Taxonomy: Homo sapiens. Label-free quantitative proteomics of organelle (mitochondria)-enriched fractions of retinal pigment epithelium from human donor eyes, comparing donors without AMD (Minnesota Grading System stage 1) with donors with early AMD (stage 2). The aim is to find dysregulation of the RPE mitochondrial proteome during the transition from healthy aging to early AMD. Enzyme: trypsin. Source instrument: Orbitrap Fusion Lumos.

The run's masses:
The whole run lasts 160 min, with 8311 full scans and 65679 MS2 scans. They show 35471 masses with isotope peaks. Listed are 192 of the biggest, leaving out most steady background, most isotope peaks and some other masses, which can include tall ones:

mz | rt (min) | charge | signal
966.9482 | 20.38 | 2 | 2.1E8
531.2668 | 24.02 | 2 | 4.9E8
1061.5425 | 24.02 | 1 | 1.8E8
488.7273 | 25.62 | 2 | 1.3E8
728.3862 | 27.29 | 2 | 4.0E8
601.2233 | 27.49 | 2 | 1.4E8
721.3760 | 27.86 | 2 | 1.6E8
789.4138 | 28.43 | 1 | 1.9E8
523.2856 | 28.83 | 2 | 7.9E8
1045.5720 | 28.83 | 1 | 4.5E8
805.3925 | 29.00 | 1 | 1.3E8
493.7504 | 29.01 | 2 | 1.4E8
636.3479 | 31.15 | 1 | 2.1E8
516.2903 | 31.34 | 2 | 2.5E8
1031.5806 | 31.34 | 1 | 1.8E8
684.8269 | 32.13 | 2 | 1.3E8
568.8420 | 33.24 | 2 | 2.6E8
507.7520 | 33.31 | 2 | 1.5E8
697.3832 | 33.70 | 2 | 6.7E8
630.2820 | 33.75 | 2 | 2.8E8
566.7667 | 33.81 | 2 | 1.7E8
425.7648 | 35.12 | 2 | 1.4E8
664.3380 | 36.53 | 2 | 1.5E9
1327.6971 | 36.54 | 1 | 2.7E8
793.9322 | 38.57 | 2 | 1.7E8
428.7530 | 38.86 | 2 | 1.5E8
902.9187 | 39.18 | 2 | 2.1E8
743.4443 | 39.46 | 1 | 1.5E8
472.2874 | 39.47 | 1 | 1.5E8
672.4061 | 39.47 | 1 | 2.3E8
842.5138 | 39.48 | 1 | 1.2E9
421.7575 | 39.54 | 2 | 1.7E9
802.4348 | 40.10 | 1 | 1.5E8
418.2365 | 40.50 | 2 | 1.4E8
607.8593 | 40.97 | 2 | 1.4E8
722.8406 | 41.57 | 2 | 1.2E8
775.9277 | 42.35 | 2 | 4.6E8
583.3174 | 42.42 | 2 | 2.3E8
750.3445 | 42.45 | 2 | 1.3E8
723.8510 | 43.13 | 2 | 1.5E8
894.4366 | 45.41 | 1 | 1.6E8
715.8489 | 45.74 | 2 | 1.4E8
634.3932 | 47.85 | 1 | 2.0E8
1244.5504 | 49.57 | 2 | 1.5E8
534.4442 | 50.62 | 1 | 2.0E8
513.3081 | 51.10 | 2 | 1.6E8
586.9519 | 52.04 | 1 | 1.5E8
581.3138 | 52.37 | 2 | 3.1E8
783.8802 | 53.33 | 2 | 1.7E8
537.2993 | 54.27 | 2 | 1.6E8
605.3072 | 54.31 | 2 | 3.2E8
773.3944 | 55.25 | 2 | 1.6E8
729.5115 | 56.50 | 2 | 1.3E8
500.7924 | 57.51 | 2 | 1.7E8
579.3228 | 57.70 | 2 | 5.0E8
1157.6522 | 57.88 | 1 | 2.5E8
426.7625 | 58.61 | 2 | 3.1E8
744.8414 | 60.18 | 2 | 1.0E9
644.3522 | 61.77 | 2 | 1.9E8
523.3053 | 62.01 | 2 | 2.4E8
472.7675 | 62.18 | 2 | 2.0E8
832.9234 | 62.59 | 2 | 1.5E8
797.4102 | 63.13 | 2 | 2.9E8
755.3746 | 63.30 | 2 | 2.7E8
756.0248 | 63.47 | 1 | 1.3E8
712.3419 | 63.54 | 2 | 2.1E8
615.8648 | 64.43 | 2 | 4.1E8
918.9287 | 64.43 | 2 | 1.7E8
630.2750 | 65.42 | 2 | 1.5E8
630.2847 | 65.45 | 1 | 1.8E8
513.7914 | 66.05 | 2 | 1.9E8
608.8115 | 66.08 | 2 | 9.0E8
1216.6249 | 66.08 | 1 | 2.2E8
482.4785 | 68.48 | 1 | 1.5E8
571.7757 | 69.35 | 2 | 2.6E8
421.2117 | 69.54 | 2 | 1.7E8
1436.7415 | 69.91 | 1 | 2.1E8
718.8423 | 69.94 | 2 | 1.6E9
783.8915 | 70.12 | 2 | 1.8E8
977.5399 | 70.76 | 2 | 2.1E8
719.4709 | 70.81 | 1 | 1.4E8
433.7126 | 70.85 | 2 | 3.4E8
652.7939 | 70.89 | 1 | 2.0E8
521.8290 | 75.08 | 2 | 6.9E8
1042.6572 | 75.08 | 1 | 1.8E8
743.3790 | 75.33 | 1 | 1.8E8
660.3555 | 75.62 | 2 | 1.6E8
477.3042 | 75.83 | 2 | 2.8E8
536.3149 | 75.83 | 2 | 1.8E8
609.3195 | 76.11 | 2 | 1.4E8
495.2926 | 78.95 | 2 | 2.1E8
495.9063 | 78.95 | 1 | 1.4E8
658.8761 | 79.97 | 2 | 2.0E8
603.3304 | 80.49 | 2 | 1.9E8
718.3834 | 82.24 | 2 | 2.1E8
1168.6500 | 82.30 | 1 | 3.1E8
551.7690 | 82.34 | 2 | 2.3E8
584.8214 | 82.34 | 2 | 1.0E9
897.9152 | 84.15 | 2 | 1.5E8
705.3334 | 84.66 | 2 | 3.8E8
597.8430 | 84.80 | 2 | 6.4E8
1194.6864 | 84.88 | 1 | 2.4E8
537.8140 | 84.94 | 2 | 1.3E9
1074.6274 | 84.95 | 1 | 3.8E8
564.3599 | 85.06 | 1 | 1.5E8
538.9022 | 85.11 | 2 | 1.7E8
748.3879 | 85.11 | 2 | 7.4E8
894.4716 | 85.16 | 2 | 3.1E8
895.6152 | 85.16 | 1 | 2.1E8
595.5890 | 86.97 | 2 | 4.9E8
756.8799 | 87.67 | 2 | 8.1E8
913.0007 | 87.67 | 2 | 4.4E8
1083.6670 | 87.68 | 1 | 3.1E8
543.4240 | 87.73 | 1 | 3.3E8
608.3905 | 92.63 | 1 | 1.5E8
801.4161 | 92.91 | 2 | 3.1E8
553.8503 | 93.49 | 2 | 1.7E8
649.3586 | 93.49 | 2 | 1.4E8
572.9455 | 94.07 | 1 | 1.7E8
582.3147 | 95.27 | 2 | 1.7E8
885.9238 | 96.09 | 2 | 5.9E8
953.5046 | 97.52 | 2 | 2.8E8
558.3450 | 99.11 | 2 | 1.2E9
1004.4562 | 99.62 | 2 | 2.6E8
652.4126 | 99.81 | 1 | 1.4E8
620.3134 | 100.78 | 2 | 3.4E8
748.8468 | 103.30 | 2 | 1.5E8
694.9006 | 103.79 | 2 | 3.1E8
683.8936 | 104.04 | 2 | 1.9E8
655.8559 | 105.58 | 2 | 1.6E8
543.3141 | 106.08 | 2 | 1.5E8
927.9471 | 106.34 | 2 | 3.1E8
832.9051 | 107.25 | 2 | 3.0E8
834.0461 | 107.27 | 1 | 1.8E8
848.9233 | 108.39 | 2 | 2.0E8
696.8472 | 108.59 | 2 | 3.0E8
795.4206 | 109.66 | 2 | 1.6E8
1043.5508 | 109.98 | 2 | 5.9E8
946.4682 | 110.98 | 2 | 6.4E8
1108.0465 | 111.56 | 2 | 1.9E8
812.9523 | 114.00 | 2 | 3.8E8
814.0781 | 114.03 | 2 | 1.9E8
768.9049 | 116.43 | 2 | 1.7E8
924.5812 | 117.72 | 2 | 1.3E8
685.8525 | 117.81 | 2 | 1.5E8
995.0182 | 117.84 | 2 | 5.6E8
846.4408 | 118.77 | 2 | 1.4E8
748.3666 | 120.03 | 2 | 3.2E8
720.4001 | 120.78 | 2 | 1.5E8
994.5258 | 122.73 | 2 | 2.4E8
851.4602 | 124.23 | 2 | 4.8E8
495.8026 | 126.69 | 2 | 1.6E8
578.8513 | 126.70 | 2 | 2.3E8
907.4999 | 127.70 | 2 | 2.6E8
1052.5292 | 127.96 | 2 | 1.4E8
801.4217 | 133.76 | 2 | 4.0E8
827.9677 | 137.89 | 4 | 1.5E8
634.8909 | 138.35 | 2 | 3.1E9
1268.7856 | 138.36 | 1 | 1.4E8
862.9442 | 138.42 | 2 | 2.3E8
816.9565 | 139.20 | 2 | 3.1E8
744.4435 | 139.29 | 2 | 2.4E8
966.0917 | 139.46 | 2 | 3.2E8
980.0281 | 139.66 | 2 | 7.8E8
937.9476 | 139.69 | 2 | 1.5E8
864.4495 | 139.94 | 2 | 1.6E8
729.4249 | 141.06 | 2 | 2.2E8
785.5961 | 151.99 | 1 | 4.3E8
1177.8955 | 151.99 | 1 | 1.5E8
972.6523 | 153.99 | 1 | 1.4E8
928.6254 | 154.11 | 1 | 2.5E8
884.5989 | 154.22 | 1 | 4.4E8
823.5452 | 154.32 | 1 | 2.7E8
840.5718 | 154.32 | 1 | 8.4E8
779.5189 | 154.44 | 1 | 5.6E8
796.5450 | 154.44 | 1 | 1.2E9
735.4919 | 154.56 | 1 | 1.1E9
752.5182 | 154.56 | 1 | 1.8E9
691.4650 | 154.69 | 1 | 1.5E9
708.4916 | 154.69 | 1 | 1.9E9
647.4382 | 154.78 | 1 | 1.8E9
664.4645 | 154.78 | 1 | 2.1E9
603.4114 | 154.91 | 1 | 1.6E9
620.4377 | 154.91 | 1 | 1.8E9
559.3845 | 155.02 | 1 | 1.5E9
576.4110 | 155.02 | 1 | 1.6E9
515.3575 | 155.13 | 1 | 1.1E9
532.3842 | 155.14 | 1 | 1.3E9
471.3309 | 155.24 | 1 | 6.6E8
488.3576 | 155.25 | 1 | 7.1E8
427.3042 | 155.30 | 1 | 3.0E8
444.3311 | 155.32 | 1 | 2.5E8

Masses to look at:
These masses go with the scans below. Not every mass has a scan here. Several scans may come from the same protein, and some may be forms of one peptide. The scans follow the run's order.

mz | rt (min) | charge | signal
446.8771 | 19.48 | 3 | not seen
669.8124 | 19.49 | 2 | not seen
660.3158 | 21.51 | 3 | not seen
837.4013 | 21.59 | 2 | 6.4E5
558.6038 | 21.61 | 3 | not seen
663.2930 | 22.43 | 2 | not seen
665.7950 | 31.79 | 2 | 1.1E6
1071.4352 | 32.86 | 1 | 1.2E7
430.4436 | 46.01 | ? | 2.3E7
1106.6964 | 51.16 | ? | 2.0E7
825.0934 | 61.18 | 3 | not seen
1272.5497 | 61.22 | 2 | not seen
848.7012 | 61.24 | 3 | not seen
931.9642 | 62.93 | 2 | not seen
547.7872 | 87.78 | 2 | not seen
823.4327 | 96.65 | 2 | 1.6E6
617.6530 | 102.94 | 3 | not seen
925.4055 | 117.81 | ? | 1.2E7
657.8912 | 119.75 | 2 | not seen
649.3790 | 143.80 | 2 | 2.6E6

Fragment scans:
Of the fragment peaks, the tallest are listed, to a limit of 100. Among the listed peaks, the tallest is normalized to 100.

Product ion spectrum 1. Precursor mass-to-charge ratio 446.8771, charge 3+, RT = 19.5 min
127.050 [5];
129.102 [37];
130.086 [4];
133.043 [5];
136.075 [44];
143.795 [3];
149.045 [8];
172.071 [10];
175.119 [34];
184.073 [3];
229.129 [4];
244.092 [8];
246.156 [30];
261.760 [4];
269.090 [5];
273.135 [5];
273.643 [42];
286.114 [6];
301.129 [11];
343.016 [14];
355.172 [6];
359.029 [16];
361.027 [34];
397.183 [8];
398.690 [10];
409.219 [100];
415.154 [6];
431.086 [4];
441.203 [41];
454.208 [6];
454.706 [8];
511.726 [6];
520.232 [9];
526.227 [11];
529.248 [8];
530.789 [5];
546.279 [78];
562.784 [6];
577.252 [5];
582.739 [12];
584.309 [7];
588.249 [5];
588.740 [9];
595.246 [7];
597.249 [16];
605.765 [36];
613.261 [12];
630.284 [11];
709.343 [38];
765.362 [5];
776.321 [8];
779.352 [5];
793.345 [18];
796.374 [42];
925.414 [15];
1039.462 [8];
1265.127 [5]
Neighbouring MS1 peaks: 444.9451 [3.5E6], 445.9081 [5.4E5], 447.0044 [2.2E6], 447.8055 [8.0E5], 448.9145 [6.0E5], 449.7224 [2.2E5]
Fragment annotation: 175.12 -> y1 +R, 246.16 -> y2 +A, 409.22 -> y3 +Y, 546.28 -> y4 +H, 273.64 -> y4++, 709.34 -> y5 +Y, 355.17 -> y5++, 796.37 -> y6 +S, 398.69 -> y6++, 925.41 -> y7 +E, 1039.46 -> y8 +N, 520.23 -> y8++, 577.25 -> y9++ +N, 605.77 -> y10++ +G, 630.28 -> b6, 793.35 -> b7 +Y, 229.13 -> y2-NH3, 529.25 -> y4-NH3, 779.35 -> y6-NH3, 454.21 -> y7-H2O++, 597.25 -> y10-NH3++, 526.23 -> b5-NH3, 613.26 -> b6-NH3, 776.32 -> b7-NH3, 441.20 -> precursor-NH3+++, 172.07 -> int(GN), 244.09 -> int(NE), 273.14 -> int(YH-CO), 286.11 -> int(GNN), 301.13 -> int(YH), 415.15 -> int(GNNE), 136.08 -> imm Y
Proposed peptides: {"KGNNESYHYAR": "99%"}
Protein: 1,4-alpha-glucan-branching enzyme (GBE1, Q04446)

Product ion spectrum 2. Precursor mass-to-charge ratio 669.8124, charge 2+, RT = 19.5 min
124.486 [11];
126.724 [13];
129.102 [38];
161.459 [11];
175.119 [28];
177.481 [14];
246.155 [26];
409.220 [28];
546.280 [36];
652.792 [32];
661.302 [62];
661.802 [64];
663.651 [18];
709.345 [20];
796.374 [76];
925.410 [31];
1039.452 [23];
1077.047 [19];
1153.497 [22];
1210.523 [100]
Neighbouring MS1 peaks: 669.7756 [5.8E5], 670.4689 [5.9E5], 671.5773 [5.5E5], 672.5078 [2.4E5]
Same neutral mass as scan 1, at another charge and at about the same time. Recurring here: that scan's y1, y2, y3, y4, y5, y6, y7 and y8.
Fragment annotation: 175.12 -> y1 +R, 246.16 -> y2 +A, 409.22 -> y3 +Y, 546.28 -> y4 +H, 709.35 -> y5 +Y, 796.37 -> y6 +S, 925.41 -> y7 +E, 1039.45 -> y8 +N, 1153.50 -> y9 +N, 1210.52 -> y10 +G, 661.30 -> precursor-NH3++, 661.80 -> precursor-NH3++ 13C
Proposed peptides: {"KGNNESYHYAR": "99%"}
Protein: 1,4-alpha-glucan-branching enzyme (GBE1, Q04446)

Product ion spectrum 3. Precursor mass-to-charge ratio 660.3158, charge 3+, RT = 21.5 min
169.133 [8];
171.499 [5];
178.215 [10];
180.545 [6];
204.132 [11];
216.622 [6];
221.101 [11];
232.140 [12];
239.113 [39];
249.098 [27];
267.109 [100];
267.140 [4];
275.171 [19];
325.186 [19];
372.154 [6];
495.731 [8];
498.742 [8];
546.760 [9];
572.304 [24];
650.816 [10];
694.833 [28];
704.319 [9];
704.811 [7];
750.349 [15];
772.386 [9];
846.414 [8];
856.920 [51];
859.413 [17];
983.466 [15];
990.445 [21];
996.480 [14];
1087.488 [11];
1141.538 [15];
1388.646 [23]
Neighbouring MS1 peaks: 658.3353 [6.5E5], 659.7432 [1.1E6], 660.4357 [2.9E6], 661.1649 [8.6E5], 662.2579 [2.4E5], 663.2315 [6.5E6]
Fragment annotation: 204.13 -> y2 +GK, 275.17 -> y3 +A, 572.30 -> y6 +PAE, 772.39 -> y8 +AE, 859.41 -> y9 +S, 996.48 -> y10 +H, 498.74 -> y10++, 1388.65 -> y14, 694.83 -> y14++, 856.92 -> y17++ +PVQ, 267.11 -> b2 +HE, 846.41 -> b8, 983.47 -> b9 +H, 704.32 -> b13++, 750.35 -> y15-NH3++, 249.10 -> b2-H2O, 239.11 -> a2, 325.19 -> int(PVQ)
Proposed peptides: {"HEPVQPSAHHSAEPAEAGK": "99%"}
Protein: Isoform B of Methyl-CpG-binding protein 2 (MECP2, P51608-2) (or a close relative)

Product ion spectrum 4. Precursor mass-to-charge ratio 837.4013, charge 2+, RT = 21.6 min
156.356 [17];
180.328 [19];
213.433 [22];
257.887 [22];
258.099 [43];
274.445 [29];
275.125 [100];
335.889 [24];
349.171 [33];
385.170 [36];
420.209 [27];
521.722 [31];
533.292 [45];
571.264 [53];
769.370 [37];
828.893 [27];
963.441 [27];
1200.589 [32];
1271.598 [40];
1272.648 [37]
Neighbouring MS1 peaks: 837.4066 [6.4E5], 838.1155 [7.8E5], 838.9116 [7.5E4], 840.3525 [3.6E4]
Fragment annotation: 349.17 -> y3 +SDK, 420.21 -> y4 +A, 533.29 -> y5 +I, 1200.59 -> y11, 1271.60 -> y12 +A, 275.13 -> b2 +HH, 521.72 -> b9++, 571.26 -> b10++ +V, 385.17 -> b3-H2O, 828.89 -> precursor-NH3++
Proposed peptides: {"HHQASETHNVIASDK": "99%"}
Protein: Zinc transporter ZIP9 (SLC39A9, Q9NUM3)

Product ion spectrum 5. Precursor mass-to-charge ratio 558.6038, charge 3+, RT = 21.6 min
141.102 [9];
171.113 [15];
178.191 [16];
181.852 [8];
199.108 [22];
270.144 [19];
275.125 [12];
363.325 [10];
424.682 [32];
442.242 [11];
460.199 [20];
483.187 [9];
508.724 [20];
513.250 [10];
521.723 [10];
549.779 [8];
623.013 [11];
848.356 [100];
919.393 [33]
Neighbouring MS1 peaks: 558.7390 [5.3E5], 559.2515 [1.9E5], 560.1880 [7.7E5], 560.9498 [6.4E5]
Fragment annotation: 442.24 -> y8++, 275.13 -> b2 +HH, 521.72 -> b9++
Proposed peptides: {"HHQASETHNVIASDK": "60%"}
Protein: Zinc transporter ZIP9 (SLC39A9, Q9NUM3), if the peptide is right

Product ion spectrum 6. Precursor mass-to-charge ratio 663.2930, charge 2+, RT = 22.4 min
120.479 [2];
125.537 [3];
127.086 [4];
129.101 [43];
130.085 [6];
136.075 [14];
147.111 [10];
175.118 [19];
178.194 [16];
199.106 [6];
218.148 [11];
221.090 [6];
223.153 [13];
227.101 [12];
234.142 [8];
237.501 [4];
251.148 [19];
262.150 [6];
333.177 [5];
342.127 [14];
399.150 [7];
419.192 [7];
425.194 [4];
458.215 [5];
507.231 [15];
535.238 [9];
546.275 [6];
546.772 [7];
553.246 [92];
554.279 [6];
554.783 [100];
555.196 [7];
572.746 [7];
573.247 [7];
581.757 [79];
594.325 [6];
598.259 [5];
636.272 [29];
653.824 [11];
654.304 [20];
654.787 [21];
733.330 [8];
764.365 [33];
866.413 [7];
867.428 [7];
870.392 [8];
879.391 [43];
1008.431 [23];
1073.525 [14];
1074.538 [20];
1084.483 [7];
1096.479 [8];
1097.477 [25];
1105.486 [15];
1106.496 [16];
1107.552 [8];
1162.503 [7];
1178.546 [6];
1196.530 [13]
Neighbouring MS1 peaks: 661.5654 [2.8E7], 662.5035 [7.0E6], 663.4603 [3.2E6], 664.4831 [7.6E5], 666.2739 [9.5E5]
Fragment annotation: 175.12 -> y1 +R, 262.15 -> y2 +S, 507.23 -> y4 +NM, 636.27 -> y5 +E, 764.37 -> y6 +K, 879.39 -> y7 +D, 1008.43 -> y8 +E, 1105.49 -> y9 +P, 553.25 -> y9++, 1162.50 -> y10 +G, 581.76 -> y10++, 221.09 -> b2 +YG, 572.75 -> y10-H2O++, 573.25 -> y10-NH3++, 199.11 -> int(PE-CO), 227.10 -> int(PE), 342.13 -> int(PED), 399.15 -> int(GPED), 136.08 -> imm Y, 1106.50 -> y9 13C
Proposed peptides: {"YGPEDKENMSR": "99%"}
Protein: Bis(5'-adenosyl)-triphosphatase ENPP4 (ENPP4, Q9Y6X5)

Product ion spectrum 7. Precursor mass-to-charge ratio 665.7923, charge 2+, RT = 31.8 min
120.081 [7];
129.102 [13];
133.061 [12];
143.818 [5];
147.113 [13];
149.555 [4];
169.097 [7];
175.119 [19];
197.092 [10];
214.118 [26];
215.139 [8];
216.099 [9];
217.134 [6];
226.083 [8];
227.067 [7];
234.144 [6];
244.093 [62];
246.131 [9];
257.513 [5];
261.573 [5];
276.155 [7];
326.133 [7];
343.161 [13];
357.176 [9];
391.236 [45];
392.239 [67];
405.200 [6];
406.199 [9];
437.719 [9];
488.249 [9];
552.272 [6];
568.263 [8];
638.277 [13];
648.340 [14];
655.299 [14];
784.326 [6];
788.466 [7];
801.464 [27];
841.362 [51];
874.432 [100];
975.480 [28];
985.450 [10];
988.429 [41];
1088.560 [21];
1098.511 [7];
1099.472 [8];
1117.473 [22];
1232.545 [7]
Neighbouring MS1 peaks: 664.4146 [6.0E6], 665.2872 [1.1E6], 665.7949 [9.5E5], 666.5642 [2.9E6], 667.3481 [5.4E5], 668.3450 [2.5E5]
Fragment annotation: 147.11 -> y1 +K, 276.16 -> y2 +E, 405.20 -> y3 +E, 568.26 -> y4 +Y, 655.30 -> y5 +S, 784.33 -> y6 +E, 841.36 -> y7 +G, 988.43 -> y8 +F, 1117.47 -> y9 +E, 214.12 -> b2 +VN, 343.16 -> b3 +E, 129.10 -> y1-H2O, 638.28 -> y5-NH3, 1099.47 -> y9-H2O, 197.09 -> b2-NH3, 326.13 -> b3-NH3, 120.08 -> imm F
Proposed peptides: {"VNEFGESYEEK": "99%"}
Protein: Lipid scramblase CLPTM1L (CLPTM1L, Q96KA5)

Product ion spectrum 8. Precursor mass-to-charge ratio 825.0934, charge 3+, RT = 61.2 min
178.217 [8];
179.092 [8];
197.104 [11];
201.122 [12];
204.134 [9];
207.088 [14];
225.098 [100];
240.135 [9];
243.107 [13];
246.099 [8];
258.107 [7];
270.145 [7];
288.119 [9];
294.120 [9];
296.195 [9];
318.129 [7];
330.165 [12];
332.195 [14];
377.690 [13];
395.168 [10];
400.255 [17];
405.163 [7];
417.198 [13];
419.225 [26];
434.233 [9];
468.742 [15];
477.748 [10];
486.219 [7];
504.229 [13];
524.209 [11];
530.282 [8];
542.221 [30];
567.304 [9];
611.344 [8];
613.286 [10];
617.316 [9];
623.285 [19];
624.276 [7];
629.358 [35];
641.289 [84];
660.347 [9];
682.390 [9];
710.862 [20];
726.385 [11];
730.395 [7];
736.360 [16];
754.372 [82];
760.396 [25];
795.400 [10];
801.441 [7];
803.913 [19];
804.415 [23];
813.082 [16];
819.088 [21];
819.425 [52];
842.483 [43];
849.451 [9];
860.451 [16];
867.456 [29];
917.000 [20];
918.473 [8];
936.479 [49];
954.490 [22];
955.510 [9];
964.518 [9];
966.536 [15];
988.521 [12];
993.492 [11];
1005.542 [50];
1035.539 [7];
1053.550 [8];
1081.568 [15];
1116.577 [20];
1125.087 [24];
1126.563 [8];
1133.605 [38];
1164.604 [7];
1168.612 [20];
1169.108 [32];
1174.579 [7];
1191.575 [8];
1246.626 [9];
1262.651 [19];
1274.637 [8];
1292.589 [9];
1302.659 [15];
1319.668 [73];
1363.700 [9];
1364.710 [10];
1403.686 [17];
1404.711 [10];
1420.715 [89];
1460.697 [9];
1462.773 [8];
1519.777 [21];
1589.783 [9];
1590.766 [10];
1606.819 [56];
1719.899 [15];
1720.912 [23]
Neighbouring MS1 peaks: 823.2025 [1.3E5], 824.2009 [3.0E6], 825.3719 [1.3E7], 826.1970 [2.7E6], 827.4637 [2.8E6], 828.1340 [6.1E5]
Fragment annotation: 332.20 -> y3 +GQK, 419.23 -> y4 +S, 629.36 -> y6 +PI, 842.48 -> y8 +GR, 1005.54 -> y9 +Y, 1133.61 -> y10 +Q, 567.30 -> y10++, 1262.65 -> y11 +E, 1319.67 -> y12 +G, 1420.72 -> y13 +T, 710.86 -> y13++, 1519.78 -> y14 +V, 760.40 -> y14++, 1606.82 -> y15 +S, 803.91 -> y15++, 1719.90 -> y16 +L, 860.45 -> y16++, 917.00 -> y17++ +L, 966.54 -> y18++ +V, 1081.57 -> y20++ +TE, 1125.09 -> y21++ +S, 1168.61 -> y22++ +S, 225.10 -> b2 +HS, 542.22 -> b5 +STE, 641.29 -> b6 +V, 754.37 -> b7 +L, 377.69 -> b7++, 867.46 -> b8 +L, 434.23 -> b8++, 954.49 -> b9 +S, 477.75 -> b9++, 1053.55 -> b10 +V, 611.34 -> y6-H2O, 988.52 -> y9-NH3, 1116.58 -> y10-NH3, 1403.69 -> y13-NH3, 1589.78 -> y15-NH3, 795.40 -> y15-NH3++, 207.09 -> b2-H2O, 294.12 -> b3-H2O, 395.17 -> b4-H2O, 524.21 -> b5-H2O, 623.29 -> b6-H2O, 736.36 -> b7-H2O, 849.45 -> b8-H2O, 936.48 -> b9-H2O, 468.74 -> b9-H2O++, 1035.54 -> b10-H2O, 197.10 -> a2, 819.09 -> precursor-H2O+++, 819.43 -> precursor-NH3+++, 201.12 -> int(LS), 258.11 -> int(EQ), 288.12 -> int(TGE), 318.13 -> int(STE), 330.17 -> int(TEV), 405.16 -> int(SSTE), 417.20 -> int(STEV), 804.42 -> y15++ 13C, 1169.11 -> y22++ 13C, 1720.91 -> y16 13C
Proposed peptides: {"HSSTEVLLSVTGEQYGRPISGQK": "99%"}
Protein: Stromal cell-derived factor 2 (SDF2, Q99470)

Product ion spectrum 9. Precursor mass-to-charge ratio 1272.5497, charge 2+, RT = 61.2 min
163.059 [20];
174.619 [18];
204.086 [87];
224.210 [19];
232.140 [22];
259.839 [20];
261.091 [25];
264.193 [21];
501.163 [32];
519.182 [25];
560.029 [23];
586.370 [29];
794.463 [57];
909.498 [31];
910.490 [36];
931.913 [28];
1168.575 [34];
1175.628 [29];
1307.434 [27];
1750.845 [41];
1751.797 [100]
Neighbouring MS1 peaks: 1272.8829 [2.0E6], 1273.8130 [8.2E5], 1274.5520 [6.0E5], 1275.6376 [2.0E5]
Fragment annotation: 232.14 -> y2 +GR, 586.37 -> y6, 794.46 -> y8 +AH, 909.50 -> y9 +D, 519.18 -> b4, 501.16 -> b4-H2O
Proposed peptides: {"EEMEFQPNQEDEEDAHAGIIGR": "60%"}
Protein: Bestrophin-1 (BEST1, O76090), if the peptide is right

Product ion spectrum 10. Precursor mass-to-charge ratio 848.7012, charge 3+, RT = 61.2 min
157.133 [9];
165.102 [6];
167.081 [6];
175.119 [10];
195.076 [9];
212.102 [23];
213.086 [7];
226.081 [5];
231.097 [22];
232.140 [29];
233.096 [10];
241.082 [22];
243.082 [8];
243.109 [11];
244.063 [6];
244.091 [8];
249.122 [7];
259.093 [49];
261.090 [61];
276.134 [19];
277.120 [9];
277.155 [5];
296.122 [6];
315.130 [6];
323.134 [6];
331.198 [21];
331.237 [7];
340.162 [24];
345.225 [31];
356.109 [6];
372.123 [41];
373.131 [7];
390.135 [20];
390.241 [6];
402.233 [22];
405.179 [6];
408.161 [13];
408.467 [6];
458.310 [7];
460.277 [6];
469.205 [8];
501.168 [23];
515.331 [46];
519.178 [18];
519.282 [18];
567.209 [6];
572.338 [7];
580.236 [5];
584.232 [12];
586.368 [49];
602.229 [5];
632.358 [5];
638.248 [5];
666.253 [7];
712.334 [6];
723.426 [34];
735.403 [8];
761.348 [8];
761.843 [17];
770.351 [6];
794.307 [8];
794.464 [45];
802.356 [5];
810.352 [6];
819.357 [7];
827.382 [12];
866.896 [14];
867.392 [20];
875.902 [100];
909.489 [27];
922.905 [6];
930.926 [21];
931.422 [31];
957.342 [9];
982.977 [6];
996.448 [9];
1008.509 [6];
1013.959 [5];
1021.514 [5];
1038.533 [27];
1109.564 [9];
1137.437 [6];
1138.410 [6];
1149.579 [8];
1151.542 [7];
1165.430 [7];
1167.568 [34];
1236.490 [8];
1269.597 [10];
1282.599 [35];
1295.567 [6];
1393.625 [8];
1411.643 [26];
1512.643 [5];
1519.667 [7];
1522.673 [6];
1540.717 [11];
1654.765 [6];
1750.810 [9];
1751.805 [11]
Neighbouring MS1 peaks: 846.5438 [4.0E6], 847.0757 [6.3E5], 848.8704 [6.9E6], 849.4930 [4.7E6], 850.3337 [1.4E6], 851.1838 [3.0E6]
Fragment annotation: 175.12 -> y1 +R, 232.14 -> y2 +G, 345.23 -> y3 +I, 458.31 -> y4 +I, 515.33 -> y5 +G, 586.37 -> y6 +A, 723.43 -> y7 +H, 794.46 -> y8 +A, 909.49 -> y9 +D, 1038.53 -> y10 +E, 1167.57 -> y11 +E, 1282.60 -> y12 +D, 1411.64 -> y13 +E, 770.35 -> y14++ +Q, 827.38 -> y15++ +N, 1750.81 -> y16 +P, 875.90 -> y16++, 259.09 -> b2 +EE, 390.14 -> b3 +M, 519.18 -> b4 +E, 666.25 -> b5 +F, 794.31 -> b6 +Q, 1021.51 -> y10-NH3, 1149.58 -> y11-H2O, 1393.63 -> y13-H2O, 1522.67 -> y14-NH3, 761.35 -> y14-H2O++, 761.84 -> y14-NH3++, 866.90 -> y16-H2O++, 867.39 -> y16-NH3++, 930.93 -> y17-H2O++, 931.42 -> y17-NH3++, 241.08 -> b2-H2O, 372.12 -> b3-H2O, 501.17 -> b4-H2O, 231.10 -> a2, 638.25 -> a5, 212.10 -> int(PN), 233.10 -> int(EM-CO), 243.08 -> int(EM-H2O), 243.11 -> int(NQ), 249.12 -> int(EF-CO), 261.09 -> int(EM), 276.13 -> int(FQ), 277.12 -> int(EF), 340.16 -> int(QPN), 405.18 -> int(EFQ), 408.16 -> int(MEF), 469.21 -> int(PNQE), 584.23 -> int(PNQED), 1751.81 -> y16 13C
Proposed peptides: {"EEMEFQPNQEDEEDAHAGIIGR": "99%"}
Protein: Bestrophin-1 (BEST1, O76090)

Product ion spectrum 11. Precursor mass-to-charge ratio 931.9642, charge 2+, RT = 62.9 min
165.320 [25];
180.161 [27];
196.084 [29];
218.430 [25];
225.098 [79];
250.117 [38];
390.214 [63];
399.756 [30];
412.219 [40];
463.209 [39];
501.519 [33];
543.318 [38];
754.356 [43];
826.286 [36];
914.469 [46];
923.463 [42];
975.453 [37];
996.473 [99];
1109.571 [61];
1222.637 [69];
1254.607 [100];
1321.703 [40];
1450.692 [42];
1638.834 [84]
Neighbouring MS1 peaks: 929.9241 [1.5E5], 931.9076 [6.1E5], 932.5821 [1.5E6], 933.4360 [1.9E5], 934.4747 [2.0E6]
Compared with scan 8, the neutral mass is about 610.34 Da lighter. Shared peaks include scan 8's b2. Shifted by that mass: scan 8's y15 to 996.47 (y9 here), y16 to 1109.57 (y10 here).
Fragment annotation: 996.47 -> y9, 1109.57 -> y10 +L, 1222.64 -> y11 +L, 1321.70 -> y12 +V, 1638.83 -> y15 +STE, 225.10 -> b2 +HS, 1450.69 -> b14-H2O, 923.46 -> precursor-NH3++
Proposed peptides: {"HSSTEVLLSVTGEQYGR": "90%"}
Protein: Stromal cell-derived factor 2 (SDF2, Q99470)

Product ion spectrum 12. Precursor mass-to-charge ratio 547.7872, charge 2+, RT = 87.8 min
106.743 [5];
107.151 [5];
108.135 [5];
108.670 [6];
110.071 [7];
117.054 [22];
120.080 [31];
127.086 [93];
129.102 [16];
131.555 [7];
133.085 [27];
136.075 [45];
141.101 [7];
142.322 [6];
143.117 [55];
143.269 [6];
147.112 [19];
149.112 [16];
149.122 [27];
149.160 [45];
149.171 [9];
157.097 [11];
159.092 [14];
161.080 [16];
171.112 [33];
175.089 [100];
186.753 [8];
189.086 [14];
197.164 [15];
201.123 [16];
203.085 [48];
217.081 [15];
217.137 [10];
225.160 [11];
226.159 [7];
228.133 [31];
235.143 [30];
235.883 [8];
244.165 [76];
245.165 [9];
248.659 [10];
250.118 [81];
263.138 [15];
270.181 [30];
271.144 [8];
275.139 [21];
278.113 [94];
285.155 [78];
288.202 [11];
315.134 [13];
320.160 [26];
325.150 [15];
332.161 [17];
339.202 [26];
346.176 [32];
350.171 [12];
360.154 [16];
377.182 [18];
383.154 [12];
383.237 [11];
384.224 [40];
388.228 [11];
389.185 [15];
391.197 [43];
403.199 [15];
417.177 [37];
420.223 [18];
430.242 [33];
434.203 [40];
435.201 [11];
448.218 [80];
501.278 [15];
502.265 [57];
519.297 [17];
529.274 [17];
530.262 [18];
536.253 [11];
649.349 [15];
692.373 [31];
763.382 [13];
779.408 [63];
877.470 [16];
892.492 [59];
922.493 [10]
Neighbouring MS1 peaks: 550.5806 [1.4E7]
Fragment annotation: 147.11 -> y1 +K, 244.17 -> y2 +P, 430.24 -> y3 +W, 692.37 -> y5 +YV, 779.41 -> y6 +S, 892.49 -> y7 +L, 203.09 -> b2 +AM, 403.20 -> b4 +LS, 129.10 -> y1-H2O, 175.09 -> a2, 332.16 -> int(MLS), 350.17 -> int(SYV), 136.08 -> imm Y, 159.09 -> imm W
Proposed peptides: {"AMLSYVWPK": "99%"}
Protein: Iron-sulfur clusters transporter ABCB7, mitochondrial (ABCB7, O75027)

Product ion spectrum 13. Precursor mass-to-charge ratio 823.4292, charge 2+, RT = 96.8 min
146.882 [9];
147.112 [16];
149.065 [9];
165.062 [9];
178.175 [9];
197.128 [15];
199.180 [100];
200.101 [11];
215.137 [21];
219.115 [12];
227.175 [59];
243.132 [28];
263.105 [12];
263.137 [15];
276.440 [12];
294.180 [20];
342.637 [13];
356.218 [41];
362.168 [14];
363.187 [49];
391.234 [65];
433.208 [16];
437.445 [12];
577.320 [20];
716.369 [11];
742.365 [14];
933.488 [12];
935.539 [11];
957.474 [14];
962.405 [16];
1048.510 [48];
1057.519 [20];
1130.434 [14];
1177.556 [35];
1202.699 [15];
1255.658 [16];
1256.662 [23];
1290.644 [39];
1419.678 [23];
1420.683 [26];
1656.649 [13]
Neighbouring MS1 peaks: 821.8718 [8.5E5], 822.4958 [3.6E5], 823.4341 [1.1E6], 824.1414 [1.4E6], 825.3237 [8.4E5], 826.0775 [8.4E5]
Fragment annotation: 147.11 -> y1 +K, 363.19 -> y3 +SE, 577.32 -> y5 +TI, 933.49 -> y8 +DIQ, 1048.51 -> y9 +D, 1177.56 -> y10 +E, 1290.64 -> y11 +L, 1419.68 -> y12 +E, 227.18 -> b2 +IL, 356.22 -> b3 +E, 199.18 -> a2, 197.13 -> int(TI-H2O), 215.14 -> int(TI), 243.13 -> int(LE), 1420.68 -> y12 13C
Proposed peptides: {"ILELEDDIQTISEK": "99%"}
Protein: Calcium-binding and coiled-coil domain-containing protein 1 (CALCOCO1, Q9P1Z2)

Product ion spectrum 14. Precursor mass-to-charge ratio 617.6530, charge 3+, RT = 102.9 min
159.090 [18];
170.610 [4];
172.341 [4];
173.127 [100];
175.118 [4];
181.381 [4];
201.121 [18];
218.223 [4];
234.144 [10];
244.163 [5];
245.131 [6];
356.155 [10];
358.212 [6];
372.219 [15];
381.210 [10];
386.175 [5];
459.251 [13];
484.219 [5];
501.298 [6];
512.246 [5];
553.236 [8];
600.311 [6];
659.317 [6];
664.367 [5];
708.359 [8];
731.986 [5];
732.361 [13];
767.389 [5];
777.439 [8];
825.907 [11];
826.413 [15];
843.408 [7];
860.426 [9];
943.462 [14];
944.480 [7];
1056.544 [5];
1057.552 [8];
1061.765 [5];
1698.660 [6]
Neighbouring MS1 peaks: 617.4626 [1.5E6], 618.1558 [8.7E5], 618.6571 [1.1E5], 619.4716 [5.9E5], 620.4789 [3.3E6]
Fragment annotation: 234.14 -> y2 +SK, 381.21 -> y3 +F, 512.25 -> y4 +M, 659.32 -> y5 +F, 943.46 -> y8 +GNI, 1056.54 -> y9 +I, 825.91 -> y14++, 201.12 -> b2 +SI, 173.13 -> a2, 826.41 -> y14++ 13C
Proposed peptides: {"SITVEQHIGNIFMFSK": "90%"}
Protein: Thioredoxin-related transmembrane protein 2 (TMX2, Q9Y320)

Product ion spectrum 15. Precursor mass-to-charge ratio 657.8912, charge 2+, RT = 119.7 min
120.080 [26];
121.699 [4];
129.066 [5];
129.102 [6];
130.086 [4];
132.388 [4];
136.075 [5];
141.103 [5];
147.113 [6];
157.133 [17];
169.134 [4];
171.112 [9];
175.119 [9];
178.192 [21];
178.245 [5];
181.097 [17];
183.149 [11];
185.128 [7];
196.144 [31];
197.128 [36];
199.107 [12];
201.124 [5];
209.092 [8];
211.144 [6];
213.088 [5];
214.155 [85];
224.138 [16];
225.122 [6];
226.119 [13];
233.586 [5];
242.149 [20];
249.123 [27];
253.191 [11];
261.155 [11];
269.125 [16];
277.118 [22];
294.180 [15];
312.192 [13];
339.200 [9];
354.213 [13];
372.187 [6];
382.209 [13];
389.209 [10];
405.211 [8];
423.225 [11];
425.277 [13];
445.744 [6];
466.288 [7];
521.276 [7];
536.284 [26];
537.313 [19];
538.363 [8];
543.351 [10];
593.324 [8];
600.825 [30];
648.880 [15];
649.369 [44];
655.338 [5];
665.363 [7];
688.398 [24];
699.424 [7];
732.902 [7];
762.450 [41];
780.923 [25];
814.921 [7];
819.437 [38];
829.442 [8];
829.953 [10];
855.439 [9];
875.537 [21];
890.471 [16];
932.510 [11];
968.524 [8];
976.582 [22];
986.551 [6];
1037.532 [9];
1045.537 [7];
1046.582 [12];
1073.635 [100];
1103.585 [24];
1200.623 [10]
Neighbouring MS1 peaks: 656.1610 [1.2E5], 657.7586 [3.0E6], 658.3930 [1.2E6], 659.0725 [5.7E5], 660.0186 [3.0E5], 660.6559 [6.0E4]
Fragment annotation: 147.11 -> y1 +K, 261.16 -> y3 +GG, 389.21 -> y4 +Q, 536.28 -> y5 +F, 649.37 -> y6 +L, 762.45 -> y7 +I, 875.54 -> y8 +L, 976.58 -> y9 +T, 1073.64 -> y10 +P, 537.31 -> y10++, 242.15 -> b2 +QL, 339.20 -> b3 +P, 129.10 -> y1-H2O, 130.09 -> y1-NH3, 372.19 -> y4-NH3, 224.14 -> b2-H2O, 225.12 -> b2-NH3, 423.23 -> b4-NH3, 214.16 -> a2, 648.88 -> precursor-H2O++, 171.11 -> int(PT-CO), 181.10 -> int(PT-H2O), 199.11 -> int(PT), 294.18 -> int(LPT-H2O), 312.19 -> int(LPT), 425.28 -> int(LPTL), 538.36 -> int(PTLIL), 120.08 -> imm F
Proposed peptides: {"QLPTLILFQGGK": "99%"}
Protein: Thioredoxin-related transmembrane protein 2 (TMX2, Q9Y320)
Likely co-fragmented peptide: IPGNIMSALLER [z=2] - 175.12 -> y1, 211.14 -> b2, 382.21 -> b4, 688.40 -> y6, 819.44 -> y7, 1103.59 -> y10

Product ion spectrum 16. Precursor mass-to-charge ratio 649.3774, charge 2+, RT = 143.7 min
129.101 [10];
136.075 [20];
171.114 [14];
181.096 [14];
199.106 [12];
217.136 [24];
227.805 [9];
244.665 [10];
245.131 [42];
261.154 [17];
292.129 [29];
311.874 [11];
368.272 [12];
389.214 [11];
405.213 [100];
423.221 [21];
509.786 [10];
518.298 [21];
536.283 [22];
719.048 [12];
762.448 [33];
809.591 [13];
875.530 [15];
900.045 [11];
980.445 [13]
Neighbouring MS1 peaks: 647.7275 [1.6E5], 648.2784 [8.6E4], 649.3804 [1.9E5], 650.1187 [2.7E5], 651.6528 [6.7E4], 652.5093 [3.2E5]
Compared with scan 15, this peptide measures about 17.03 Da lighter. Recurring here: that scan's y3, y4, y5, y7 and y8.
Fragment annotation: 261.15 -> y3 +GGK, 389.21 -> y4 +Q, 536.28 -> y5 +F, 762.45 -> y7 +IL, 875.53 -> y8 +L, 423.22 -> b4, 129.10 -> y1-H2O, 405.21 -> b4-H2O, 518.30 -> b5-H2O, 171.11 -> int(PT-CO), 181.10 -> int(PT-H2O), 199.11 -> int(PT)
Proposed peptides: {"[Gln->pyro-Glu]-QLPTLILFQGGK": "90%"}
Protein: Thioredoxin-related transmembrane protein 2 (TMX2, Q9Y320)

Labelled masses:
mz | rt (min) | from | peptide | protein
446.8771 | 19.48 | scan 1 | KGNNESYHYAR | GBE1
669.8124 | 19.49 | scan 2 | KGNNESYHYAR | GBE1
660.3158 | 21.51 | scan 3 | HEPVQPSAHHSAEPAEAGK | MECP2 (or a close relative)
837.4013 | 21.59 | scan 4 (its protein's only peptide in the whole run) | HHQASETHNVIASDK | SLC39A9 (rests on one peptide)
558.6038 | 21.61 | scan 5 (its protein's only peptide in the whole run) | HHQASETHNVIASDK (uncertain) | SLC39A9, if the peptide is right (rests on one peptide)
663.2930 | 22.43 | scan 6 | YGPEDKENMSR | ENPP4
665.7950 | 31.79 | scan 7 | VNEFGESYEEK | CLPTM1L
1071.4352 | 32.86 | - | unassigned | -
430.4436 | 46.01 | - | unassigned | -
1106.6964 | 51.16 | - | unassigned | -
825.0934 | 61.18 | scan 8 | HSSTEVLLSVTGEQYGRPISGQK | SDF2
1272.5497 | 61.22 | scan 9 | EEMEFQPNQEDEEDAHAGIIGR (uncertain) | BEST1, if the peptide is right
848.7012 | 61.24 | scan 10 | EEMEFQPNQEDEEDAHAGIIGR | BEST1
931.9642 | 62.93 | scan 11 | HSSTEVLLSVTGEQYGR | SDF2
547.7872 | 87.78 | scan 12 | AMLSYVWPK | ABCB7
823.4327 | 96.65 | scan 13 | ILELEDDIQTISEK | CALCOCO1
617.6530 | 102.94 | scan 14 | SITVEQHIGNIFMFSK | TMX2
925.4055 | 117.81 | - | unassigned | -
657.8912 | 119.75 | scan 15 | QLPTLILFQGGK | TMX2
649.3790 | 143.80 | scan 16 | [Gln->pyro-Glu]-QLPTLILFQGGK | TMX2

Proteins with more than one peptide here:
- Scans 8 and 11: 2 peptides of Stromal cell-derived factor 2 (SDF2, Q99470). These scans cover residues 152-174 of its 211 residues.
- Scans 14, 15 and 16: 2 peptides of Thioredoxin-related transmembrane protein 2 (TMX2, Q9Y320). These scans cover residues 83-98 and 216-227 of its 296 residues.